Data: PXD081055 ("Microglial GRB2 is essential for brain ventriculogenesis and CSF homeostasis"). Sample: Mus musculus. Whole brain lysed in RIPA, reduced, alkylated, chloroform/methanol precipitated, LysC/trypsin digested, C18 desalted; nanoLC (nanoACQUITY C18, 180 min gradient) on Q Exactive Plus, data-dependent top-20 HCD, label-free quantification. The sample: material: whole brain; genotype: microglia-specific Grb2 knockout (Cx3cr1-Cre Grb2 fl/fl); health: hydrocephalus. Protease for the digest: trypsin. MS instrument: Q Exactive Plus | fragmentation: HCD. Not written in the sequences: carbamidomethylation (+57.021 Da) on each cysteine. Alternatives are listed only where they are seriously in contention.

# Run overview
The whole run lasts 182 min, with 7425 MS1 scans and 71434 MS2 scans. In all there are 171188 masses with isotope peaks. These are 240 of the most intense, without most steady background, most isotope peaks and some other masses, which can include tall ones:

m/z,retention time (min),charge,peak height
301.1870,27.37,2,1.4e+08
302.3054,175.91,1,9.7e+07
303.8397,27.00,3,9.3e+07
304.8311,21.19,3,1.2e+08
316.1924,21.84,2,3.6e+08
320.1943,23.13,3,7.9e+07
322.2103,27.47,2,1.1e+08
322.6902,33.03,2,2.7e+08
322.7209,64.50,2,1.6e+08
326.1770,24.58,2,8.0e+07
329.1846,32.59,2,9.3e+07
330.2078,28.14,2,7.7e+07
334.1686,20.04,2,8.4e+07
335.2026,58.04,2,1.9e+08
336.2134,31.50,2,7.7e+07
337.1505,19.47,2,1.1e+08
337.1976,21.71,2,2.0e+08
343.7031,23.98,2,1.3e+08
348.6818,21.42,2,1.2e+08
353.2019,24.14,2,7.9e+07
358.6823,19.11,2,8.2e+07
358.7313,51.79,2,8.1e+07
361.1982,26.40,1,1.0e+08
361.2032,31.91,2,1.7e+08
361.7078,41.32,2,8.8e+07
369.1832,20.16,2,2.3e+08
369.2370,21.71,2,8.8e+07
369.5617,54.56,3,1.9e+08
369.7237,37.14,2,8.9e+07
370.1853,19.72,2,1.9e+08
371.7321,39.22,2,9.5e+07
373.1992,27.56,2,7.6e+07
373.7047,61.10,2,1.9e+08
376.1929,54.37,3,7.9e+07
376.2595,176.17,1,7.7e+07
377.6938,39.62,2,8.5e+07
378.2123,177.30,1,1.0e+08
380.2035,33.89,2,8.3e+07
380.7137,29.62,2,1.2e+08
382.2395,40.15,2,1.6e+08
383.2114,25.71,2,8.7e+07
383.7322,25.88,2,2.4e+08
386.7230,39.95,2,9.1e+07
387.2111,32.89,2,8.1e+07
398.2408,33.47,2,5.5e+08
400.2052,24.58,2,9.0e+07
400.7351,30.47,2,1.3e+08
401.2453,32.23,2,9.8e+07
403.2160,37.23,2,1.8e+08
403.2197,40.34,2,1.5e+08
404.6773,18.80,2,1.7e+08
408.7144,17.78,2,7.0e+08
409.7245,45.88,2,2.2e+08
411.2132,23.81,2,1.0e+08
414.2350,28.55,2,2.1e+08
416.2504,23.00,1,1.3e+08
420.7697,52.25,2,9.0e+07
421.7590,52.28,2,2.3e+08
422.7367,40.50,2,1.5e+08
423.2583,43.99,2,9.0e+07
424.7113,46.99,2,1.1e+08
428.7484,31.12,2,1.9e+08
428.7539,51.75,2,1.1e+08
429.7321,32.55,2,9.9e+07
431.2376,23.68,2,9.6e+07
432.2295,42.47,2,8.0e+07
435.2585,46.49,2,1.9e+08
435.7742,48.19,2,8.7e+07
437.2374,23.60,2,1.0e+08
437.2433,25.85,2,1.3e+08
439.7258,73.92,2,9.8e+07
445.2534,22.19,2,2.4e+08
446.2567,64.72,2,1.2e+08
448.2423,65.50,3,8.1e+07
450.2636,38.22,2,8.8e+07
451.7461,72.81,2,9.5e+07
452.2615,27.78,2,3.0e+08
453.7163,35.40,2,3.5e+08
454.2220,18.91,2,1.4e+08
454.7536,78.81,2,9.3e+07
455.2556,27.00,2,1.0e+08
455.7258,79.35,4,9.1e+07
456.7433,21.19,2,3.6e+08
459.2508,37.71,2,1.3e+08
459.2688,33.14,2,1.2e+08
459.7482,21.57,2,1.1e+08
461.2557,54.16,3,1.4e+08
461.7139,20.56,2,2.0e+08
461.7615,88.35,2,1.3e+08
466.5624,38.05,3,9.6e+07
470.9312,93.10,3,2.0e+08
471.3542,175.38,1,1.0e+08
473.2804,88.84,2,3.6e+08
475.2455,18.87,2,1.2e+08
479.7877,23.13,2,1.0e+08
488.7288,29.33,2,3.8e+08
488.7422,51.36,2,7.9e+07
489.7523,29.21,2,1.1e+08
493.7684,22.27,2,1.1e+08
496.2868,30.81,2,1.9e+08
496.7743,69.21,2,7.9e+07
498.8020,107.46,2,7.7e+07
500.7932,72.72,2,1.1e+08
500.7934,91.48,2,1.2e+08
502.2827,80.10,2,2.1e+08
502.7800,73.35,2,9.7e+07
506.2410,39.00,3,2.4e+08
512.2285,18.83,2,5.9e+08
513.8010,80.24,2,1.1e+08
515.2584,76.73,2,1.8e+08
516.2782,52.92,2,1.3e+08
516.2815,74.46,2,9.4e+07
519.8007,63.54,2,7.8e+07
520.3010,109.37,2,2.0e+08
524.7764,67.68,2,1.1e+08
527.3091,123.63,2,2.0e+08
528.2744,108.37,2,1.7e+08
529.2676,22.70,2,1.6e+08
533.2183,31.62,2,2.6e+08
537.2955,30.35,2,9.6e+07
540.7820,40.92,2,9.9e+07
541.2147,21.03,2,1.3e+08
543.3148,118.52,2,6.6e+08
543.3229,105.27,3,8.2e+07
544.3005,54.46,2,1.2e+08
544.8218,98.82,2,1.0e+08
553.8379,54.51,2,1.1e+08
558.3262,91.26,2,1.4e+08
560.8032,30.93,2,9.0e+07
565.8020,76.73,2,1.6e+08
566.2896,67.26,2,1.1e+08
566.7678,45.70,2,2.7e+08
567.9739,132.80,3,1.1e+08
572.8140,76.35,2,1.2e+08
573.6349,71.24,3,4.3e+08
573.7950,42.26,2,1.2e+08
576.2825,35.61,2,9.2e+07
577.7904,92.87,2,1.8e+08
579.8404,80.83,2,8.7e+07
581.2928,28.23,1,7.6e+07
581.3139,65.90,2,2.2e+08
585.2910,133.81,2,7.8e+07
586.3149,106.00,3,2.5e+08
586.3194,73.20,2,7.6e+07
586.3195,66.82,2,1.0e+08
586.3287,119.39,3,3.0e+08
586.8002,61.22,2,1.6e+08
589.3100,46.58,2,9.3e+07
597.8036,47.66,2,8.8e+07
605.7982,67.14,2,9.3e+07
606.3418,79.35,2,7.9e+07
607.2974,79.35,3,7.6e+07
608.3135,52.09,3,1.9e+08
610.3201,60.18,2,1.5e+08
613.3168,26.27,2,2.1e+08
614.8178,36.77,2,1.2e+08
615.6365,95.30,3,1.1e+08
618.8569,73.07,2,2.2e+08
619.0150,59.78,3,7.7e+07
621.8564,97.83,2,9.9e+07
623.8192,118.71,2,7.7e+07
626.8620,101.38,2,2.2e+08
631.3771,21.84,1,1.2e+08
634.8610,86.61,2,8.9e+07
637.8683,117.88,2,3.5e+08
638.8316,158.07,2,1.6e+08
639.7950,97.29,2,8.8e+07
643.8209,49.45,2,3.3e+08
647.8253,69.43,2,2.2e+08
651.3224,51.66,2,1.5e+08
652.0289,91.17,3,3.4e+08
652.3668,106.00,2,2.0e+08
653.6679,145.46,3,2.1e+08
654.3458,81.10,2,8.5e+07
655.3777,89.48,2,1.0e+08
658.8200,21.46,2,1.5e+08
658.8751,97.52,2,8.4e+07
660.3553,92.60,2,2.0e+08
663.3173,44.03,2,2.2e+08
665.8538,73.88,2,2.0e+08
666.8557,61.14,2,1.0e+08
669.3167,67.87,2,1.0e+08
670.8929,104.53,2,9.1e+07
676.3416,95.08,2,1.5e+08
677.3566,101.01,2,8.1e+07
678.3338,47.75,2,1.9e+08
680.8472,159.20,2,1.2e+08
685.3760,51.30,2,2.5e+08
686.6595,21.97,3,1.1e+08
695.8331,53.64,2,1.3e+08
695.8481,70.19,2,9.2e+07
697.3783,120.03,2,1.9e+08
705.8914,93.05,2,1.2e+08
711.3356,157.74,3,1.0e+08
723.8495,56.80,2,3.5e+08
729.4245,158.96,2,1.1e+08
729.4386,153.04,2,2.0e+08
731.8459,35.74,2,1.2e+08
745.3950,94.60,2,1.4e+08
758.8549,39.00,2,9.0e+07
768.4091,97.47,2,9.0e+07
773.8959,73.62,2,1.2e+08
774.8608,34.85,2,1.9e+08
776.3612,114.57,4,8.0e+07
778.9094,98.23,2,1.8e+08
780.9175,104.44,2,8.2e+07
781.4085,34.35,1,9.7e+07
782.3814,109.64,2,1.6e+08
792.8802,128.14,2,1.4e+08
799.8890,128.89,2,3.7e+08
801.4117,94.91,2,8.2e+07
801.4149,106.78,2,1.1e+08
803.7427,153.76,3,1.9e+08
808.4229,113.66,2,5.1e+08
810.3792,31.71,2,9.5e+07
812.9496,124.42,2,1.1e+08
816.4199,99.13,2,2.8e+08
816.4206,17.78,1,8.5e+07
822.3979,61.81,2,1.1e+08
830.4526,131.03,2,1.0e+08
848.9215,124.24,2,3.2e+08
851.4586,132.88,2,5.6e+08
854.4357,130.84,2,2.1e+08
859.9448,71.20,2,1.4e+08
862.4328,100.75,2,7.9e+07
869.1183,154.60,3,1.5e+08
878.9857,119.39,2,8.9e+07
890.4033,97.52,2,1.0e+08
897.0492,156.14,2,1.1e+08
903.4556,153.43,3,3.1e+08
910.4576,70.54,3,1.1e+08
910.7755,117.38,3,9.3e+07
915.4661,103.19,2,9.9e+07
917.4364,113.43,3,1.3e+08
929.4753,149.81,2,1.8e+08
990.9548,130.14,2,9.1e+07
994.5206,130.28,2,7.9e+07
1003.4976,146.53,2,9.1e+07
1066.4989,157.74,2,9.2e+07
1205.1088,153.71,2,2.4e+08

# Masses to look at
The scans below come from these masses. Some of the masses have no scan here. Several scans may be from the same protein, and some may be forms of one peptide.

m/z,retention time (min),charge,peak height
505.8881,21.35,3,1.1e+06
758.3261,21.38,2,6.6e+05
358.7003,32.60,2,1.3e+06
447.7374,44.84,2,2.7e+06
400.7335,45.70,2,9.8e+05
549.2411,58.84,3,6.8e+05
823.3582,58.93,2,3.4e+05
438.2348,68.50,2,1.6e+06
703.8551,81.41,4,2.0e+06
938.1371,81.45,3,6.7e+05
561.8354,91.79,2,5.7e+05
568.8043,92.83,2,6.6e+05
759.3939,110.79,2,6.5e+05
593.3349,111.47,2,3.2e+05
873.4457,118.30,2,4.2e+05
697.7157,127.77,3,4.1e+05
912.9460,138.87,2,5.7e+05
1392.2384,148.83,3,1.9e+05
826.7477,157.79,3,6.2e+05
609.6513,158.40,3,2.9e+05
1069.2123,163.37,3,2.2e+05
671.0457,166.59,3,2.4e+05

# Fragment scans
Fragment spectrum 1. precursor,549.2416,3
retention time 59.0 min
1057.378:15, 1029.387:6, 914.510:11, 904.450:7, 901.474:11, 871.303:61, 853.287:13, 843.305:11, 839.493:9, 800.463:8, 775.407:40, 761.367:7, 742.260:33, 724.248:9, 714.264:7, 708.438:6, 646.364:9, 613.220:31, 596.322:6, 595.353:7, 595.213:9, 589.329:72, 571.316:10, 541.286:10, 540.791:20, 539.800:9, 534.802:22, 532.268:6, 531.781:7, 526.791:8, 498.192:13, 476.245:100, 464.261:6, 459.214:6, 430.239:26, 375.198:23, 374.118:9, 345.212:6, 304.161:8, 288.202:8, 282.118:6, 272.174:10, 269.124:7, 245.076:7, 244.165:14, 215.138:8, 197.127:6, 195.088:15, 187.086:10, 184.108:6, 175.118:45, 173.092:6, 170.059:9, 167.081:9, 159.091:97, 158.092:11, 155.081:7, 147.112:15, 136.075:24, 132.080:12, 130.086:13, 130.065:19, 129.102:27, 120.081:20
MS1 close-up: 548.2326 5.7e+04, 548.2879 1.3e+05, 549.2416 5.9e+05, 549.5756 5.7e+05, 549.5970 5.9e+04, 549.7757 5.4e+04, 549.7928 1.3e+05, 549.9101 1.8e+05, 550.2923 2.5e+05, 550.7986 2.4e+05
Fragment annotation: y1 (175.12) | y2 (304.16) | y3 (375.20) | y4 (476.25) | y5 (589.33) | y6 (775.41) | y7 (904.45) | b2 (195.09) | b3 (282.12) | b5 (498.19) | b6 (613.22) | b7 (742.26) | b8 (871.30) | b9 (1057.38) | y1-NH3 (158.09) | y4-NH3 (459.21) | y5-H2O (571.32) | b6-H2O (595.21) | b7-H2O (724.25) | b8-H2O (853.29) | a7 (714.26) | a8 (843.31) | a9 (1029.39) | int(TA-H2O) (155.08) | int(TA) (173.09) | int(LT-H2O) (197.13) | int(LT) (215.14) | int(ED) (245.08) | int(EDE) (374.12) | W immonium (159.09)
Rank 1: HGSSEDEEWLTAER (0.99)

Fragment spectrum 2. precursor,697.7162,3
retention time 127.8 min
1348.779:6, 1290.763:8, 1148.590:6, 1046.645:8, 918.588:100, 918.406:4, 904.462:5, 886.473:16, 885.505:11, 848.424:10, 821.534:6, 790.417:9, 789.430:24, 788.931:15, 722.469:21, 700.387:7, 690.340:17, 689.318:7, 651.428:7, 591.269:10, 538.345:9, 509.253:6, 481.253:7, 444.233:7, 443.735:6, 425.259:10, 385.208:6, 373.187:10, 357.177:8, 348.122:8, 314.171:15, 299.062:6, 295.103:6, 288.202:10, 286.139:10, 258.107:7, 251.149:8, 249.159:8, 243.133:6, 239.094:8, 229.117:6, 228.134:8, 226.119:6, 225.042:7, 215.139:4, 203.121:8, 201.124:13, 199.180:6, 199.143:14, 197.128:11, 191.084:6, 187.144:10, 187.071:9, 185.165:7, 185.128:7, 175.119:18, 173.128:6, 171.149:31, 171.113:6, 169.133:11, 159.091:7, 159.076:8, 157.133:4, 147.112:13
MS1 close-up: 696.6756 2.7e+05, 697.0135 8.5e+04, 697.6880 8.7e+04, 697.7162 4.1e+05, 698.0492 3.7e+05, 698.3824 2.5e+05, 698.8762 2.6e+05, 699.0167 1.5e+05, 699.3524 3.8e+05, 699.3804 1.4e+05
Fragment annotation: y1 (175.12) | y2 (288.20) | y3 (425.26) | y4 (538.35) | y5 (651.43) | y6 (722.47) | y7 (821.53) | y8 (918.59) | y9 (1046.65) | y11 (1290.76) | b2 (199.14) | b3 (314.17) | b4 (385.21) | a2 (171.15) | int(DAA) (258.11) | int(VDA) (286.14) | int(VDAA) (357.18) | int(PFQ) (373.19)
Rank 1: VVDAASSNGPFQPVALLHIR (0.99)

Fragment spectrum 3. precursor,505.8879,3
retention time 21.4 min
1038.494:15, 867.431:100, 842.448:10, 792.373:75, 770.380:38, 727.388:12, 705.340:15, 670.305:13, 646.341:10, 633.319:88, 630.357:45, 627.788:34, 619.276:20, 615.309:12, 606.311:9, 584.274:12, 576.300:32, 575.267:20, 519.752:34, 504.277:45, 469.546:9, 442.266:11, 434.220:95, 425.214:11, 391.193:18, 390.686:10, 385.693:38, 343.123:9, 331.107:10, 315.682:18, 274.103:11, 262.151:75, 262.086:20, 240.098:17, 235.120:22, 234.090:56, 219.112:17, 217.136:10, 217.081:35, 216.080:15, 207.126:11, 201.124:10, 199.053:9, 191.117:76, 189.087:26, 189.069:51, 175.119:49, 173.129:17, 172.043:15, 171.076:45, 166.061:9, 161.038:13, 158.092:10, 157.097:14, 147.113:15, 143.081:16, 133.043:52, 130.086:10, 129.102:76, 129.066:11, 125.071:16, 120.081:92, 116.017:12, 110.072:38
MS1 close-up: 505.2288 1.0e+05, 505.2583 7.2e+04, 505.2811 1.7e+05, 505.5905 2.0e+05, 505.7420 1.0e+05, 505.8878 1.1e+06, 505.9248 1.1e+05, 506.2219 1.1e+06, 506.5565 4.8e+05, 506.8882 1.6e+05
Fragment annotation: y1 (175.12) | y2 (262.15) | y3 (391.19) | y4 (504.28) | y5 (633.32) | y6 (770.38) | y6²⁺ (385.69) | y7 (867.43) | y7²⁺ (434.22) | y9 (1038.49) | y9²⁺ (519.75) | y10²⁺ (584.27) | y11²⁺ (627.79) | b2 (262.09) | y1-NH3 (158.09) | y5-H2O (615.31) | y7-H2O²⁺ (425.21) | y10-H2O²⁺ (575.27) | y11-NH3²⁺ (619.28) | b3-H2O (331.11) | a1 (133.04) | a2 (234.09) | int(TS-H2O) (171.08) | int(TS) (189.09) | int(SE) (217.08) | int(PH) (235.12) | int(SEG) (274.10) | H immonium (110.07)
Rank 1: CTSEGNPHELESR (0.99)

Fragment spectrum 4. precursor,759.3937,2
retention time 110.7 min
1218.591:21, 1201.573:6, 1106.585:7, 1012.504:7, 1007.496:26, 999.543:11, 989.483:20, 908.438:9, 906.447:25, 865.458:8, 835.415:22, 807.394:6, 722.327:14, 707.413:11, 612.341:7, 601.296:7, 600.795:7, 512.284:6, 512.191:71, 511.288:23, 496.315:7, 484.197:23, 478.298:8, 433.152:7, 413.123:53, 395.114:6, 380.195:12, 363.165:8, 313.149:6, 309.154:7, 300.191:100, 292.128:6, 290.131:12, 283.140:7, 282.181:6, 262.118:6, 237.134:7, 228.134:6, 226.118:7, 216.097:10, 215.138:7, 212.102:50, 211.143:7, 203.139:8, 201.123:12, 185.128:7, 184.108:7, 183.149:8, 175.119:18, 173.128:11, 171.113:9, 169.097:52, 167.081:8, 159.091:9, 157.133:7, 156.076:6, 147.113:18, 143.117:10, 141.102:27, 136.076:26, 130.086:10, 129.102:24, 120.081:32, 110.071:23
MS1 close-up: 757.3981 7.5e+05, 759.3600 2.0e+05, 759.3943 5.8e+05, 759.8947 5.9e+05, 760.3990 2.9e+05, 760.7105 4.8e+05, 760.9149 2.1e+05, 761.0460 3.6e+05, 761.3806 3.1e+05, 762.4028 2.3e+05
Fragment annotation: y2 (203.14) | y3 (300.19) | y5 (511.29) | b3 (413.12) | b4 (512.19) | b6 (722.33) | b7 (835.42) | b8 (906.45) | b9 (1007.50) | b11 (1218.59) | y2-H2O (185.13) | y3-H2O (282.18) | b3-H2O (395.11) | b9-H2O (989.48) | b11-NH3 (1201.57) | b11-H2O²⁺ (600.80) | a4 (484.20) | int(PA-CO) (141.10) | int(PA) (169.10) | int(PL-CO) (183.15) | int(PN-CO) (184.11) | int(PL) (211.14) | int(PN) (212.10) | int(HV) (237.13) | int(NPA) (283.14) | int(PNP) (309.15) | int(TPN) (313.15) | int(PNPA) (380.20) | int(PLLAT) (496.32) | H immonium (110.07) | b11-H2O²⁺ isotope (601.30)
Rank 1: CDHVPLLATPNPAL (0.99)

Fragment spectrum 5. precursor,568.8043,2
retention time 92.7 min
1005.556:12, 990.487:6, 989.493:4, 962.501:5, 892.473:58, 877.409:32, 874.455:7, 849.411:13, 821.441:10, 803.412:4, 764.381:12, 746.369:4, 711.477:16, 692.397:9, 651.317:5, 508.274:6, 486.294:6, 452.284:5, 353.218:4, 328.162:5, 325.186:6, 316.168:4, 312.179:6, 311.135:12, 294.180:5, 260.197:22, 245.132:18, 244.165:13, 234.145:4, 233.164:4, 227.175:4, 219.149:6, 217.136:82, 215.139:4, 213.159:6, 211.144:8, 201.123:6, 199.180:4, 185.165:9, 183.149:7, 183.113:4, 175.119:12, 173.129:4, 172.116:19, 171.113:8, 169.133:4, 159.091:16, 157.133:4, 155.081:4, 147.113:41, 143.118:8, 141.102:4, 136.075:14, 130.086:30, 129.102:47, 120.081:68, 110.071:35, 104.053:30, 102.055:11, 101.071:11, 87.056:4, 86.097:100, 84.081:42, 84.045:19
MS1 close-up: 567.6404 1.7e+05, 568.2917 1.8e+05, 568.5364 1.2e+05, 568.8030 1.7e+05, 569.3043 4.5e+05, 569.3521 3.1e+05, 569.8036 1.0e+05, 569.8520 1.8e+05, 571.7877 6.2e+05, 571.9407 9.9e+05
Fragment annotation: y1 (147.11) | y2 (260.20) | y4 (508.27) | y6 (692.40) | y7 (821.44) | y8 (892.47) | y9 (1005.56) | b2 (245.13) | b3 (316.17) | b8 (877.41) | b9 (990.49) | y1-H2O (129.10) | y1-NH3 (130.09) | y8-H2O (874.46) | a2 (217.14) | a8 (849.41) | a9 (962.50) | int(IP-CO) (183.15) | int(IP) (211.14) | E-H2O immonium (84.05) | K-NH3 immonium (84.08) | L/I immonium (86.10) | E immonium (102.06) | M immonium (104.05)
Rank 1: MIAEAIPELK + a sodium ion in place of a proton (+21.982 Da) (site open) (0.90)

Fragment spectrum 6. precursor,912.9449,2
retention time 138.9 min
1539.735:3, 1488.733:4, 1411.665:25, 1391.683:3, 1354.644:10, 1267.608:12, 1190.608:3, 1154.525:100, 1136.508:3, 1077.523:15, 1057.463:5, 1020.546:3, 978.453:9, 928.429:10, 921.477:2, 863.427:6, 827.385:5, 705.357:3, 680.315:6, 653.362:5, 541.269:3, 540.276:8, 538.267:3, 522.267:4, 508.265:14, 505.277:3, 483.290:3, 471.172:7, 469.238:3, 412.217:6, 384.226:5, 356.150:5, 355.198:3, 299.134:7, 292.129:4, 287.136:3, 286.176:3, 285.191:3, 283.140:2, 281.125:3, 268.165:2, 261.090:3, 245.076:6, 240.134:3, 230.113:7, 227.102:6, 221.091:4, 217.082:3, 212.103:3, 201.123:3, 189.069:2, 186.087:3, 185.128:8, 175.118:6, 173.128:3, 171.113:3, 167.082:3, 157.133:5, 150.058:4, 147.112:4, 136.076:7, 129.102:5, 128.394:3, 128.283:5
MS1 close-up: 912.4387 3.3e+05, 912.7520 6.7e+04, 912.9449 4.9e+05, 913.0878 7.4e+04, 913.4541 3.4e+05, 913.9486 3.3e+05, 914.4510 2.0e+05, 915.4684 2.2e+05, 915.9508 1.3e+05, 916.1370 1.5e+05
Fragment annotation: y1 (147.11) | y4 (505.28) | y6 (705.36) | y8 (863.43) | y9 (978.45) | y10 (1077.52) | y11 (1190.61) | y13 (1391.68) | y14 (1488.73) | b2 (189.07) | y1-H2O (129.10)
Rank 1: MGFPSNIVDSAAENMIK with an M+1 precursor (0.90)

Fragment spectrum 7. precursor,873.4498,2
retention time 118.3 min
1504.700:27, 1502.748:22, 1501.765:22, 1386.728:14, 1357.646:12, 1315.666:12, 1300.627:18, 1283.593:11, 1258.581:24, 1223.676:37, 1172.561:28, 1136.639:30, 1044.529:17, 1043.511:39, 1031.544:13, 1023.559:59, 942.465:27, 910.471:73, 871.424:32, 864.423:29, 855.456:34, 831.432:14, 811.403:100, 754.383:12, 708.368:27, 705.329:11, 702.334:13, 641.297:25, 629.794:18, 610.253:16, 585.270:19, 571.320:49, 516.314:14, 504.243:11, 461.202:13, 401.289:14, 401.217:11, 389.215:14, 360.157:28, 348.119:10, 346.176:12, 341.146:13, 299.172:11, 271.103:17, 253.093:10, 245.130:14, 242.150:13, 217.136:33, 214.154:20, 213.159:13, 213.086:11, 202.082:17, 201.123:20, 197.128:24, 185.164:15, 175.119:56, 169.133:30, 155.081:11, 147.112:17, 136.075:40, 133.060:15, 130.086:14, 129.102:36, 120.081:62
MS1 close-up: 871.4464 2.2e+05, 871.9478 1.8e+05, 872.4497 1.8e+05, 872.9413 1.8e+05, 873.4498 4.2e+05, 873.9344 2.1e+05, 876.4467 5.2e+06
Fragment annotation: y1 (175.12) | y3 (389.22) | y4 (504.24) | y5 (641.30) | y6 (754.38) | y7 (811.40) | y8 (910.47) | y9 (1023.56) | y10 (1136.64) | y11 (1223.68) | y12 (1386.73) | y13 (1501.77) | b2 (245.13) | b3 (360.16) | b5 (610.25) | b6-H2O (705.33) | a2 (217.14) | Y immonium (136.08)
Rank 1: IMDYSLLVGIHDVDR (0.99)

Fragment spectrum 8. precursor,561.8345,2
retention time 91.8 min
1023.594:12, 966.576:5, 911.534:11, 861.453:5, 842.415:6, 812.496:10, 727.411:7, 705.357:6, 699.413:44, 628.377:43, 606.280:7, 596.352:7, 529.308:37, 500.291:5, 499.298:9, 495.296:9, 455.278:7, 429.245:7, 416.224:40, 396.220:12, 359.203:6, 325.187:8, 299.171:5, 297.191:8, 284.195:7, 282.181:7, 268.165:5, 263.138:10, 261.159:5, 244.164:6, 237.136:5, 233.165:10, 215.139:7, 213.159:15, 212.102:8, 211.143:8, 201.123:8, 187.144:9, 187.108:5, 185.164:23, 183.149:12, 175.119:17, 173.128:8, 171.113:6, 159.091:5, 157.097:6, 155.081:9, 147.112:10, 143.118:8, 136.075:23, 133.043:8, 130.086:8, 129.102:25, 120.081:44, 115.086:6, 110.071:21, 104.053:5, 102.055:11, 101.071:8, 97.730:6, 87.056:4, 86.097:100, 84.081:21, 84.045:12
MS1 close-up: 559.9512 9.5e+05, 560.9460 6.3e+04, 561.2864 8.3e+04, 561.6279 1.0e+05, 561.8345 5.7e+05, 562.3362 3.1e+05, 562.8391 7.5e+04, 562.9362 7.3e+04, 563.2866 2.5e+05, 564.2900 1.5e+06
Fragment annotation: y1 (175.12) | y3 (359.20) | y4 (416.22) | y5 (529.31) | y6 (628.38) | y7 (699.41) | y8 (812.50) | y9²⁺ (455.28) | y10 (966.58) | y11 (1023.59) | b2 (157.10) | b6 (495.30) | a2 (129.10) | int(AV-CO) (143.12) | int(GP) (155.08) | int(AV) (171.11) | int(PL-CO) (183.15) | int(VL-CO) (185.16) | int(PL) (211.14) | int(GGP) (212.10) | int(VL) (213.16) | int(GPL) (268.17) | int(PLA) (282.18) | int(LAV) (284.20) | int(GGPL) (325.19) | L/I immonium (86.10)
Rank 1: VGGPLAVLGPSR (0.99)

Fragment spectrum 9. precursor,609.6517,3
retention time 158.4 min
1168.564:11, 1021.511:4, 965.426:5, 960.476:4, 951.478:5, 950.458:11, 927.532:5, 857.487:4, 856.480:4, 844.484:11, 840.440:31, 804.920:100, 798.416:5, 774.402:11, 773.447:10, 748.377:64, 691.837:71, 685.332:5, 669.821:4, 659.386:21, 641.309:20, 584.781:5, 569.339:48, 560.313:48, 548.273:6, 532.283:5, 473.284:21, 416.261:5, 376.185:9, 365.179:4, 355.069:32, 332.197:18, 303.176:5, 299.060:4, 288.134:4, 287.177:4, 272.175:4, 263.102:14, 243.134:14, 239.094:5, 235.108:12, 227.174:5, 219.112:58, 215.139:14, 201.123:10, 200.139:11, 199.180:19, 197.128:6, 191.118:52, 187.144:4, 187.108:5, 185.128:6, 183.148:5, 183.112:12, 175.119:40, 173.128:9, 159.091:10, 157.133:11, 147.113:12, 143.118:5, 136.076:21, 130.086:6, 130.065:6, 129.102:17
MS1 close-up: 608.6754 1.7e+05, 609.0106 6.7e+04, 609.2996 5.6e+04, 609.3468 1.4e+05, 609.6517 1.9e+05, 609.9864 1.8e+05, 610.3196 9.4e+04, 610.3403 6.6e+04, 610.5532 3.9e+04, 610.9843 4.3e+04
Fragment annotation: y1 (175.12) | y2 (303.18) | y3 (416.26) | y4 (473.28) | y5 (560.31) | y6 (659.39) | y7 (774.40) | y10²⁺ (548.27) | y11²⁺ (641.31) | y12²⁺ (691.84) | y13²⁺ (748.38) | y14²⁺ (804.92) | y15²⁺ (840.44) | b2 (219.11) | b3 (332.20) | b10 (1168.56) | y9-NH3 (965.43) | a2 (191.12) | int(AL-CO) (157.13) | int(AL) (185.13) | int(VS) (187.11) | int(IT-CO) (187.14) | int(IT-H2O) (197.13) | int(LI-CO) (199.18) | int(IT) (215.14) | int(LI) (227.17) | int(TW) (288.13) | W immonium (159.09)
Rank 1: FALITWIGEDVSGLQR, carrying a sodium ion in place of a proton (+21.982 Da) at an undetermined site (0.90)

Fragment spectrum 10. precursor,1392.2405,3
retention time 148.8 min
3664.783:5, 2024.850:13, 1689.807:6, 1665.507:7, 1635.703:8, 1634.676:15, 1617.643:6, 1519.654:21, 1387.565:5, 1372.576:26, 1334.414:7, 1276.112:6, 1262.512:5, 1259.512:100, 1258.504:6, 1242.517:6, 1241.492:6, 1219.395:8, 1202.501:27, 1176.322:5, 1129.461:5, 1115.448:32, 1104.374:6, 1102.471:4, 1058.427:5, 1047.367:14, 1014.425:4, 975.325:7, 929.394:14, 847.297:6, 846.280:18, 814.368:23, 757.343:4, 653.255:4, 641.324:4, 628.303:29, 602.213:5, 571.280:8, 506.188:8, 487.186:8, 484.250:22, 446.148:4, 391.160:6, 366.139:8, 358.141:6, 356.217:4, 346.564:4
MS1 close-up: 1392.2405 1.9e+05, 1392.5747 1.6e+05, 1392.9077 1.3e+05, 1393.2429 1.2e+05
Fragment annotation: y4 (484.25) | y5 (571.28) | y6 (628.30) | y7 (757.34) | y8 (814.37) | y9 (929.39) | y10 (1058.43) | y11 (1115.45) | y12 (1202.50) | y13 (1259.51) | y14 (1372.58) | y15 (1519.65) | y16 (1634.68) | y19 (2024.85) | y13-H2O (1241.49) | y16-NH3 (1617.64) | int(NEF) (391.16) | int(NEFD) (506.19)
Rank 1: ALVPEM[Oxidation]EDEDEEDDSEDAINEFDFLGSGEDGEGSPDPR with an M+2 precursor (0.90)

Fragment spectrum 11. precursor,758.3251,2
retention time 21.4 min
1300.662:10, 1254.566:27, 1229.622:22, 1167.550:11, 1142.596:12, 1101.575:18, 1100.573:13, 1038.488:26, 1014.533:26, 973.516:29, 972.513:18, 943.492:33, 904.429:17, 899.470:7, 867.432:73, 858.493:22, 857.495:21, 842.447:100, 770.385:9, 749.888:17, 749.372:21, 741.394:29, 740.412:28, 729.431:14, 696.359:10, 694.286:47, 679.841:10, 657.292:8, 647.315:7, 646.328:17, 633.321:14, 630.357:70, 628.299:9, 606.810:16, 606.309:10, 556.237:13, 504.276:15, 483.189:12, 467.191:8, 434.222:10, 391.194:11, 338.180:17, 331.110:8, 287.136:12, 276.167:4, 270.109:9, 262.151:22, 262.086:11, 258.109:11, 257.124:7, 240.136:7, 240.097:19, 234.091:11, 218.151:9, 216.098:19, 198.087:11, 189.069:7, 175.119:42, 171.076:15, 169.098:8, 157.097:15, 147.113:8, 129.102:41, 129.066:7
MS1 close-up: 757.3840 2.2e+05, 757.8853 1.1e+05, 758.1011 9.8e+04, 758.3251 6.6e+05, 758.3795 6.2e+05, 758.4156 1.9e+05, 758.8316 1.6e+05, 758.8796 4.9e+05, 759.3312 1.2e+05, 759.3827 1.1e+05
The same neutral mass as scan 3, at another charge and at about the same time. Recurring here: scan 3's y2, y3, y4, y5, y6, y7, y7²⁺ and y9.
Fragment annotation: y1 (175.12) | y2 (262.15) | y3 (391.19) | y4 (504.28) | y5 (633.32) | y6 (770.39) | y7 (867.43) | y7²⁺ (434.22) | y9 (1038.49) | y10 (1167.55) | y11 (1254.57) | b2 (262.09) | b3-H2O (331.11) | a2 (234.09)
Rank 1: CTSEGNPHELESR (0.99)

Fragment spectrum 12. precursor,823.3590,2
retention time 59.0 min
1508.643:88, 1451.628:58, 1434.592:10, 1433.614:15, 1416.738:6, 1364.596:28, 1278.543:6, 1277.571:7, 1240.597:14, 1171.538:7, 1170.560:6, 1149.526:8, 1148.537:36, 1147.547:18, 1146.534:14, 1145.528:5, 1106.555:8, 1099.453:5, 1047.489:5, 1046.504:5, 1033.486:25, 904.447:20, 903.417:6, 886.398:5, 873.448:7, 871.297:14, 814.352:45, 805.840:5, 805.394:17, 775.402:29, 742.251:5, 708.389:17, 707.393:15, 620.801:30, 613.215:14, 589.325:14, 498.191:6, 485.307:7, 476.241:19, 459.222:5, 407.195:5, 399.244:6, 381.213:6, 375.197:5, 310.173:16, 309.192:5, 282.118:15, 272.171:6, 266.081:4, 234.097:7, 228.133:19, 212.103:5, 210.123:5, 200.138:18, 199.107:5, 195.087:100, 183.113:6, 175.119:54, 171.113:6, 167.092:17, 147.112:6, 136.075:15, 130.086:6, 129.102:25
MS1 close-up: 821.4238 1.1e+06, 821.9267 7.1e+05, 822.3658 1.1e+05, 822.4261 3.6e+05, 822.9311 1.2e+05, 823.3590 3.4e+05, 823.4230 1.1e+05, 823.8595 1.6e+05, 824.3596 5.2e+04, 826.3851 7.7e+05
Same neutral mass as scan 1, in a different charge state and at about the same time. Recurring here: that scan's b7, b8, y1, y3, y4, y5, y6 and y7.
Fragment annotation: y1 (175.12) | y3 (375.20) | y4 (476.24) | y5 (589.33) | y6 (775.40) | y7 (904.45) | y8 (1033.49) | y9 (1148.54) | y10 (1277.57) | y11 (1364.60) | y12 (1451.63) | y13 (1508.64) | b2 (195.09) | b3 (282.12) | b5 (498.19) | b6 (613.22) | b7 (742.25) | b8 (871.30) | y4-NH3 (459.22) | y12-H2O (1433.61) | y12-NH3 (1434.59) | a2 (167.09) | precursor-H2O²⁺ (814.35)
Rank 1: HGSSEDEEWLTAER (0.99)

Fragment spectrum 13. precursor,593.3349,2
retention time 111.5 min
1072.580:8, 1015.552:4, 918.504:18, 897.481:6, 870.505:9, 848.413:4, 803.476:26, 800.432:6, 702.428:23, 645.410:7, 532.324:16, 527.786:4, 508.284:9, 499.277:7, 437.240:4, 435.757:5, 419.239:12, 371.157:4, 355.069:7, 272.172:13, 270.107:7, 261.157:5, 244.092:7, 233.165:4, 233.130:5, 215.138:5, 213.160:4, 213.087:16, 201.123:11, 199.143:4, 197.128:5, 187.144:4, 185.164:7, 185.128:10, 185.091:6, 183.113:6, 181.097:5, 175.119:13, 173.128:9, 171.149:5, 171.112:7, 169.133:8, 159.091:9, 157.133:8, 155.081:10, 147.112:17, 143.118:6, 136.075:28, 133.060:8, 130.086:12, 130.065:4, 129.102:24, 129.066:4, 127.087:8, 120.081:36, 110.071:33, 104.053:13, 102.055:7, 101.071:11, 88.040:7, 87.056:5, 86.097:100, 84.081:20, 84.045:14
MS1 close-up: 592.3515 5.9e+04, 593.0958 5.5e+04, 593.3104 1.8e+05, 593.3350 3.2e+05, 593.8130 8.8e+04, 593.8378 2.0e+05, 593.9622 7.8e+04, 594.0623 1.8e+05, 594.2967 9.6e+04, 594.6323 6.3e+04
Fragment annotation: y1 (175.12) | y2 (272.17) | y3 (419.24) | y4 (532.32) | y5 (645.41) | y6 (702.43) | y7 (803.48) | y8 (918.50) | y9 (1015.55) | y9²⁺ (508.28) | y10 (1072.58) | b2 (171.11) | y9-H2O²⁺ (499.28) | y10-H2O²⁺ (527.79) | a2 (143.12) | int(GP-CO) (127.09) | int(GP) (155.08) | int(PD-CO) (185.09) | int(PD) (213.09) | int(LF-CO) (233.17) | int(LF) (261.16) | int(GPD) (270.11) | int(GPDT) (371.16) | L/I immonium (86.10) | D immonium (88.04) | F immonium (120.08)
Rank 1: LGPDTGLLFPR (0.99)

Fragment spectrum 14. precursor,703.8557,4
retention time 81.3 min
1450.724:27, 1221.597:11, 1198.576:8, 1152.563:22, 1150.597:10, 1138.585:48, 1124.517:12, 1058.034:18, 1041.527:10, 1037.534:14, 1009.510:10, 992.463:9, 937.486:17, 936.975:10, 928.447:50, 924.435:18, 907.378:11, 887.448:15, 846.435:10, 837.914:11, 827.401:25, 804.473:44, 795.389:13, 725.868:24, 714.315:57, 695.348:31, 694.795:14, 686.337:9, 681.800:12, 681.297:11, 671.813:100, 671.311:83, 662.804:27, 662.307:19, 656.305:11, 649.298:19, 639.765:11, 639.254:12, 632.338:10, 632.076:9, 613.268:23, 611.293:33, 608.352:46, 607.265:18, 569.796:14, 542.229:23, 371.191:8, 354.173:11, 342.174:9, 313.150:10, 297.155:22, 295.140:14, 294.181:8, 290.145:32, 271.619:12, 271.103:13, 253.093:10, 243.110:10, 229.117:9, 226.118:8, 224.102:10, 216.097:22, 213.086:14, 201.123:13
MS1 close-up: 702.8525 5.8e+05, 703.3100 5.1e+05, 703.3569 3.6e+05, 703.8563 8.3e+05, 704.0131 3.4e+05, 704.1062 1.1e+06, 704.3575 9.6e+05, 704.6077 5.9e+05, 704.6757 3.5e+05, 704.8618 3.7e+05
Fragment annotation: y2 (290.15) | y4 (542.23) | y4²⁺ (271.62) | y5 (613.27) | y6 (714.32) | y7 (827.40) | y8 (928.45) | y9 (1041.53) | y10²⁺ (569.80) | y13 (1450.72) | y13²⁺ (725.87) | y16²⁺ (887.45) | y17²⁺ (936.98) | y19²⁺ (1058.03) | b12 (1138.59) | b17²⁺ (837.91) | b4-H2O (271.10) | int(GPA) (226.12) | int(PSQ-H2O) (295.14) | int(PAQ) (297.16) | int(PSQ) (313.15) | int(NQV) (342.17)
Rank 1: GSSGPAQINQVVSHPSQPLTITAHDDR (0.99)

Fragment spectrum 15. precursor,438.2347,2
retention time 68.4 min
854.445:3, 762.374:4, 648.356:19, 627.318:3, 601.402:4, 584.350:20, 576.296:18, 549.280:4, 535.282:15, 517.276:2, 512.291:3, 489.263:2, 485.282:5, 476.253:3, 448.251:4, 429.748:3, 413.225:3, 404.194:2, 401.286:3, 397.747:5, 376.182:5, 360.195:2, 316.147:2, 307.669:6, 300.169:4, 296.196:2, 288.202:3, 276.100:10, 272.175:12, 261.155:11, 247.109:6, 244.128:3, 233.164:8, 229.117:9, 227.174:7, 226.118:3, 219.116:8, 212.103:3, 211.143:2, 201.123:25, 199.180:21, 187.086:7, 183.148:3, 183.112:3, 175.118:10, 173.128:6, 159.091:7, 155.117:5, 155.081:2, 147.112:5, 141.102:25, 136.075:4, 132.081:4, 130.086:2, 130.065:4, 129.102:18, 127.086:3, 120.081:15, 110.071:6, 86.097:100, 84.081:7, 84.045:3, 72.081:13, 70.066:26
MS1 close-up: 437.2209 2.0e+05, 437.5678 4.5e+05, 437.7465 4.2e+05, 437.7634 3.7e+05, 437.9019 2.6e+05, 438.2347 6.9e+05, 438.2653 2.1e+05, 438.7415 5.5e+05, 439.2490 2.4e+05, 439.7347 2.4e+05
Fragment annotation: y1 (147.11) | y2 (261.16) | y3 (376.18) | y4 (489.26) | y5 (576.30) | y6 (762.37) | b2 (300.17) | y1-H2O (129.10) | y1-NH3 (130.09) | y2-NH3 (244.13) | a2 (272.18) | int(SLD) (316.15) | K-NH3 immonium (84.08) | L/I immonium (86.10) | W immonium (159.09)
Rank 1: LWSLDNK (0.99)

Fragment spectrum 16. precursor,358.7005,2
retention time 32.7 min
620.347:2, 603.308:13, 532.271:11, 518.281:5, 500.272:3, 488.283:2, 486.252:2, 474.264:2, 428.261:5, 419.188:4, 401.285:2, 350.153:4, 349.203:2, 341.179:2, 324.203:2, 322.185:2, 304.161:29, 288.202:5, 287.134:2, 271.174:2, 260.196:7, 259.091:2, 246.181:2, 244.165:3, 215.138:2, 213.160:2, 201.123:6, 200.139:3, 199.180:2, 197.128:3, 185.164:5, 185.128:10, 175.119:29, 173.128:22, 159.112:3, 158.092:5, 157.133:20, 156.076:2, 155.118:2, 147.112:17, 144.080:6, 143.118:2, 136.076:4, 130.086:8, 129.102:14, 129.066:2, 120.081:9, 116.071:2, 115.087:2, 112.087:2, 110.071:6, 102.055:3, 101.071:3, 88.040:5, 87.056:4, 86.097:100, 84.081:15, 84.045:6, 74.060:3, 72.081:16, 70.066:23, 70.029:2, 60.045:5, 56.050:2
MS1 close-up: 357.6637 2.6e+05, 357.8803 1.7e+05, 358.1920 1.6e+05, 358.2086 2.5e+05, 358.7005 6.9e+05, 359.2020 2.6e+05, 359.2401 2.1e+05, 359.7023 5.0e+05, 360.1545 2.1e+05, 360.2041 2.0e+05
Fragment annotation: y1 (147.11) | y2 (246.18) | y5 (532.27) | y6 (603.31) | b2 (185.13) | y1-H2O (129.10) | y1-NH3 (130.09) | a2 (157.13) | V immonium (72.08) | K-NH3 immonium (84.08) | L/I immonium (86.10) | N immonium (87.06) | D immonium (88.04)
Rank 1: LADNGVK (0.85)

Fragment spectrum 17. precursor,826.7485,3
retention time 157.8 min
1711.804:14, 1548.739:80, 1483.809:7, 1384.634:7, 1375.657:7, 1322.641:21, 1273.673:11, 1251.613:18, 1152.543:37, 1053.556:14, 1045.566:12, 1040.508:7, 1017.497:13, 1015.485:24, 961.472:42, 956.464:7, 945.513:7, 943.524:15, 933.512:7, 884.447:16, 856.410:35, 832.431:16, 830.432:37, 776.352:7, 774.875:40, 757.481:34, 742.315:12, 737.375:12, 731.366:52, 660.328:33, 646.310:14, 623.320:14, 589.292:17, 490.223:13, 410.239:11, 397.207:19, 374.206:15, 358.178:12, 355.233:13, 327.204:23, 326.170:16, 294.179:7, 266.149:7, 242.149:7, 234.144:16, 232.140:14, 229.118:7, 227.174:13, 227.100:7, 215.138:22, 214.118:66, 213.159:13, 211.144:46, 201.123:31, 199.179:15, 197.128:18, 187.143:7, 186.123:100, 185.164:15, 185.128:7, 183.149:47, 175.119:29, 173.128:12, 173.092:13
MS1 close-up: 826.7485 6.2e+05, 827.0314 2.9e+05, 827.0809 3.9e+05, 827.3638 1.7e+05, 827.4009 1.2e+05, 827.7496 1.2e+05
Fragment annotation: y1 (175.12) | y6 (737.38) | y7 (884.45) | y8 (1015.49) | y9 (1152.54) | y10 (1251.61) | y11 (1322.64) | y13 (1548.74) | y13²⁺ (774.88) | y14 (1711.80) | y14²⁺ (856.41) | y16²⁺ (961.47) | b2 (214.12) | b3 (327.20) | b4-H2O (410.24) | a2 (186.12) | int(PI-CO) (183.15) | int(VI-CO) (185.16) | int(IT-CO) (187.14) | int(IT-H2O) (197.13) | int(PI) (211.14) | int(VI) (213.16) | int(IT) (215.14) | int(EP) (227.10) | int(PIY) (374.21) | int(PEAV) (397.21)
Rank 1: NVITEPIYPEAVHMFAVNMFR (0.99)

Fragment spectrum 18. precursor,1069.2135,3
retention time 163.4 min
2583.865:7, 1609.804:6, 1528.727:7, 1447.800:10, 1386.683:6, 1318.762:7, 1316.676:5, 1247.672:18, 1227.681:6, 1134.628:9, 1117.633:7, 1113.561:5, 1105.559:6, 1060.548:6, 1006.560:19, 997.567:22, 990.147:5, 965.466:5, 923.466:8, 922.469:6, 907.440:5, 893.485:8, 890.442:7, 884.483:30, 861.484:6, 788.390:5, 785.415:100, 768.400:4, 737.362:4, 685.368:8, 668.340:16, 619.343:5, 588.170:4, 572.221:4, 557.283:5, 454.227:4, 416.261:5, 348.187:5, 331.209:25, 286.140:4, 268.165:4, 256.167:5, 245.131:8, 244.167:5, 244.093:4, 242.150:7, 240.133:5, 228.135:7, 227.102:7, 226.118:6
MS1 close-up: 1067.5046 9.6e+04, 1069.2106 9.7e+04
Fragment annotation: y3 (331.21) | y7 (785.42) | y8 (884.48) | y9 (997.57) | y11 (1247.67) | b2 (245.13) | b7 (685.37) | y13-H2O²⁺ (737.36) | b7-NH3 (668.34) | int(PE) (227.10) | int(IQ) (242.15) | int(VVG) (256.17) | int(LDG) (286.14)
Rank 1: LMVVGNAPESIQFVLDEDSYLVPELDGVR with an M+1 precursor (0.90)

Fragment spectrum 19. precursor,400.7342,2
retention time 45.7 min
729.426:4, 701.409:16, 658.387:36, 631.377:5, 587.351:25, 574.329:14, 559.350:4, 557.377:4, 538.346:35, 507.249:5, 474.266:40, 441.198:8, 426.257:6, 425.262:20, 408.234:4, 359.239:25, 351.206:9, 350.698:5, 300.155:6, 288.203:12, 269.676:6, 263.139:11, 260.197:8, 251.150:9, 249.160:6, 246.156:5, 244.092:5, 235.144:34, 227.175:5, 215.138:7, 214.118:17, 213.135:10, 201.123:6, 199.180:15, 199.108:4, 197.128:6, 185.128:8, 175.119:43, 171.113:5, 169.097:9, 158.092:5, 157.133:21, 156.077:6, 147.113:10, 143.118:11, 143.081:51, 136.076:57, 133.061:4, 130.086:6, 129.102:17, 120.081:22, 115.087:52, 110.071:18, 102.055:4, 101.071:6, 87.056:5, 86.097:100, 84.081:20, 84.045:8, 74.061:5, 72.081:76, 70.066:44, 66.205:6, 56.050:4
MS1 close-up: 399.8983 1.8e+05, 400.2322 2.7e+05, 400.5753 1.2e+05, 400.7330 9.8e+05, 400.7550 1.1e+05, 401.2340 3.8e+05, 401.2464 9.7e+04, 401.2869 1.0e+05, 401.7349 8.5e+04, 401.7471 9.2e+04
Fragment annotation: y1 (175.12) | y2 (246.16) | y3 (359.24) | y4 (474.27) | y5 (587.35) | y6 (658.39) | y7 (729.43) | b2 (143.08) | b3 (214.12) | y1-NH3 (158.09) | a2 (115.09) | int(ALD) (300.16) | L/I immonium (86.10)
Rank 1: AAALDLAR (0.99)

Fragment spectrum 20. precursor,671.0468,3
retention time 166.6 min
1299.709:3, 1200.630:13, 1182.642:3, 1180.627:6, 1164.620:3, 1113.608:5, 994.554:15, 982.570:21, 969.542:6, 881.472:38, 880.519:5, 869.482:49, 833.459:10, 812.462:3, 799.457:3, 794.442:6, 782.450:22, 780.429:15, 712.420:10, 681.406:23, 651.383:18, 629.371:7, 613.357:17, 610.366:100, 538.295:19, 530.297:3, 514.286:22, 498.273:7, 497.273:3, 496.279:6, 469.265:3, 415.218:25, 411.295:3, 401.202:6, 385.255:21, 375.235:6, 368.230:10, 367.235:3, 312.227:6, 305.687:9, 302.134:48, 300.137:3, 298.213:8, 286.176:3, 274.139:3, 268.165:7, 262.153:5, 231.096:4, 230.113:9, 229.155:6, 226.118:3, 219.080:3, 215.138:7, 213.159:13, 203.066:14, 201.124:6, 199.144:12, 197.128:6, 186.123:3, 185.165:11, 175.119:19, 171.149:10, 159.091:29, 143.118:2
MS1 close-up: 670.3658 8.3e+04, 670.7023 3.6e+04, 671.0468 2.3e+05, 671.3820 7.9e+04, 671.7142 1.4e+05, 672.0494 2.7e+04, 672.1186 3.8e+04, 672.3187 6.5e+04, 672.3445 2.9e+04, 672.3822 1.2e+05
Fragment annotation: y1 (175.12) | y3 (385.26) | y5 (610.37) | y5²⁺ (305.69) | y6 (681.41) | y7 (782.45) | y8 (869.48) | y9 (982.57) | y10 (1113.61) | y11 (1200.63) | y12 (1299.71) | b2 (203.07) | b3 (302.13) | b4 (415.22) | b5 (514.29) | b6 (613.36) | b7 (712.42) | y3-NH3 (368.23) | b5-H2O (496.28) | b9-H2O (880.52) | a3 (274.14) | int(VV-CO) (171.15) | int(VL-CO) (185.17) | int(VV) (199.14) | int(LS) (201.12) | int(VL) (213.16) | int(SM) (219.08) | int(PQ) (226.12) | int(VVS-H2O) (268.17) | int(VVS) (286.18) | int(VVV) (298.21) | int(VLV) (312.23) | int(VLVV) (411.30)
Rank 1: SDVLVVVVSMLSTAPQPIR (0.99)

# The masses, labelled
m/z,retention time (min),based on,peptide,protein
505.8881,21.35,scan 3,CTSEGNPHELESR,Strn4
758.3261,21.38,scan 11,CTSEGNPHELESR,Strn4
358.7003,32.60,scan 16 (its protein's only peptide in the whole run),LADNGVK,Nlrp14 (rests on one peptide)
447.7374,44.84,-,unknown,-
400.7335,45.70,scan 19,AAALDLAR,Sh2b1
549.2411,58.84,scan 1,HGSSEDEEWLTAER,Usp9x
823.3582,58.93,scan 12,HGSSEDEEWLTAER,Usp9x
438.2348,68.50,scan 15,LWSLDNK,Strn4
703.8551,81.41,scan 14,GSSGPAQINQVVSHPSQPLTITAHDDR,Strn4
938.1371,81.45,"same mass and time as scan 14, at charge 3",GSSGPAQINQVVSHPSQPLTITAHDDR,Strn4
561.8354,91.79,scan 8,VGGPLAVLGPSR,Sh2b1
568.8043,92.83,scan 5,MIAEAIPELK + a sodium ion in place of a proton (+21.982 Da) (site open),Mdh2
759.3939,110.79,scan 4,CDHVPLLATPNPAL,Slc22a17
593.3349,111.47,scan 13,LGPDTGLLFPR,Mars2
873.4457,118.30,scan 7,IMDYSLLVGIHDVDR,Pip4k2b
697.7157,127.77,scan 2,VVDAASSNGPFQPVALLHIR,Ppp2r5c
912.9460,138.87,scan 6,MGFPSNIVDSAAENMIK with an M+1 precursor,Sucla2
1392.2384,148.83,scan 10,ALVPEM[Oxidation]EDEDEEDDSEDAINEFDFLGSGEDGEGSPDPR with an M+2 precursor,Strn4
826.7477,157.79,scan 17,NVITEPIYPEAVHMFAVNMFR,Ppp2r5c
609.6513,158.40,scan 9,FALITWIGEDVSGLQR + a sodium ion in place of a proton (+21.982 Da) (site open),Cotl1
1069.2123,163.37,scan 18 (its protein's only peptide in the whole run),LMVVGNAPESIQFVLDEDSYLVPELDGVR with an M+1 precursor,Vps16 (rests on one peptide)
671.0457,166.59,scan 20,SDVLVVVVSMLSTAPQPIR,Gga1

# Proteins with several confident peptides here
- Scans 2 and 17: 2 peptides of Serine/threonine-protein phosphatase 2A 56 kDa regulatory subunit gamma isoform (Ppp2r5c, Q60996). These scans cover residues 12-31 and 85-105 of its 524 residues.
- Scans 3, 10, 11, 14 and 15: 4 peptides of Striatin-4 (Strn4, P58404). These scans cover residues 298-335, 337-349, 640-666 and 712-718 of its 760 residues.
- Scans 8 and 19: 2 peptides of SH2B adapter protein 1 (Sh2b1, Q91ZM2). These scans cover residues 36-43 and 114-125 of its 756 residues.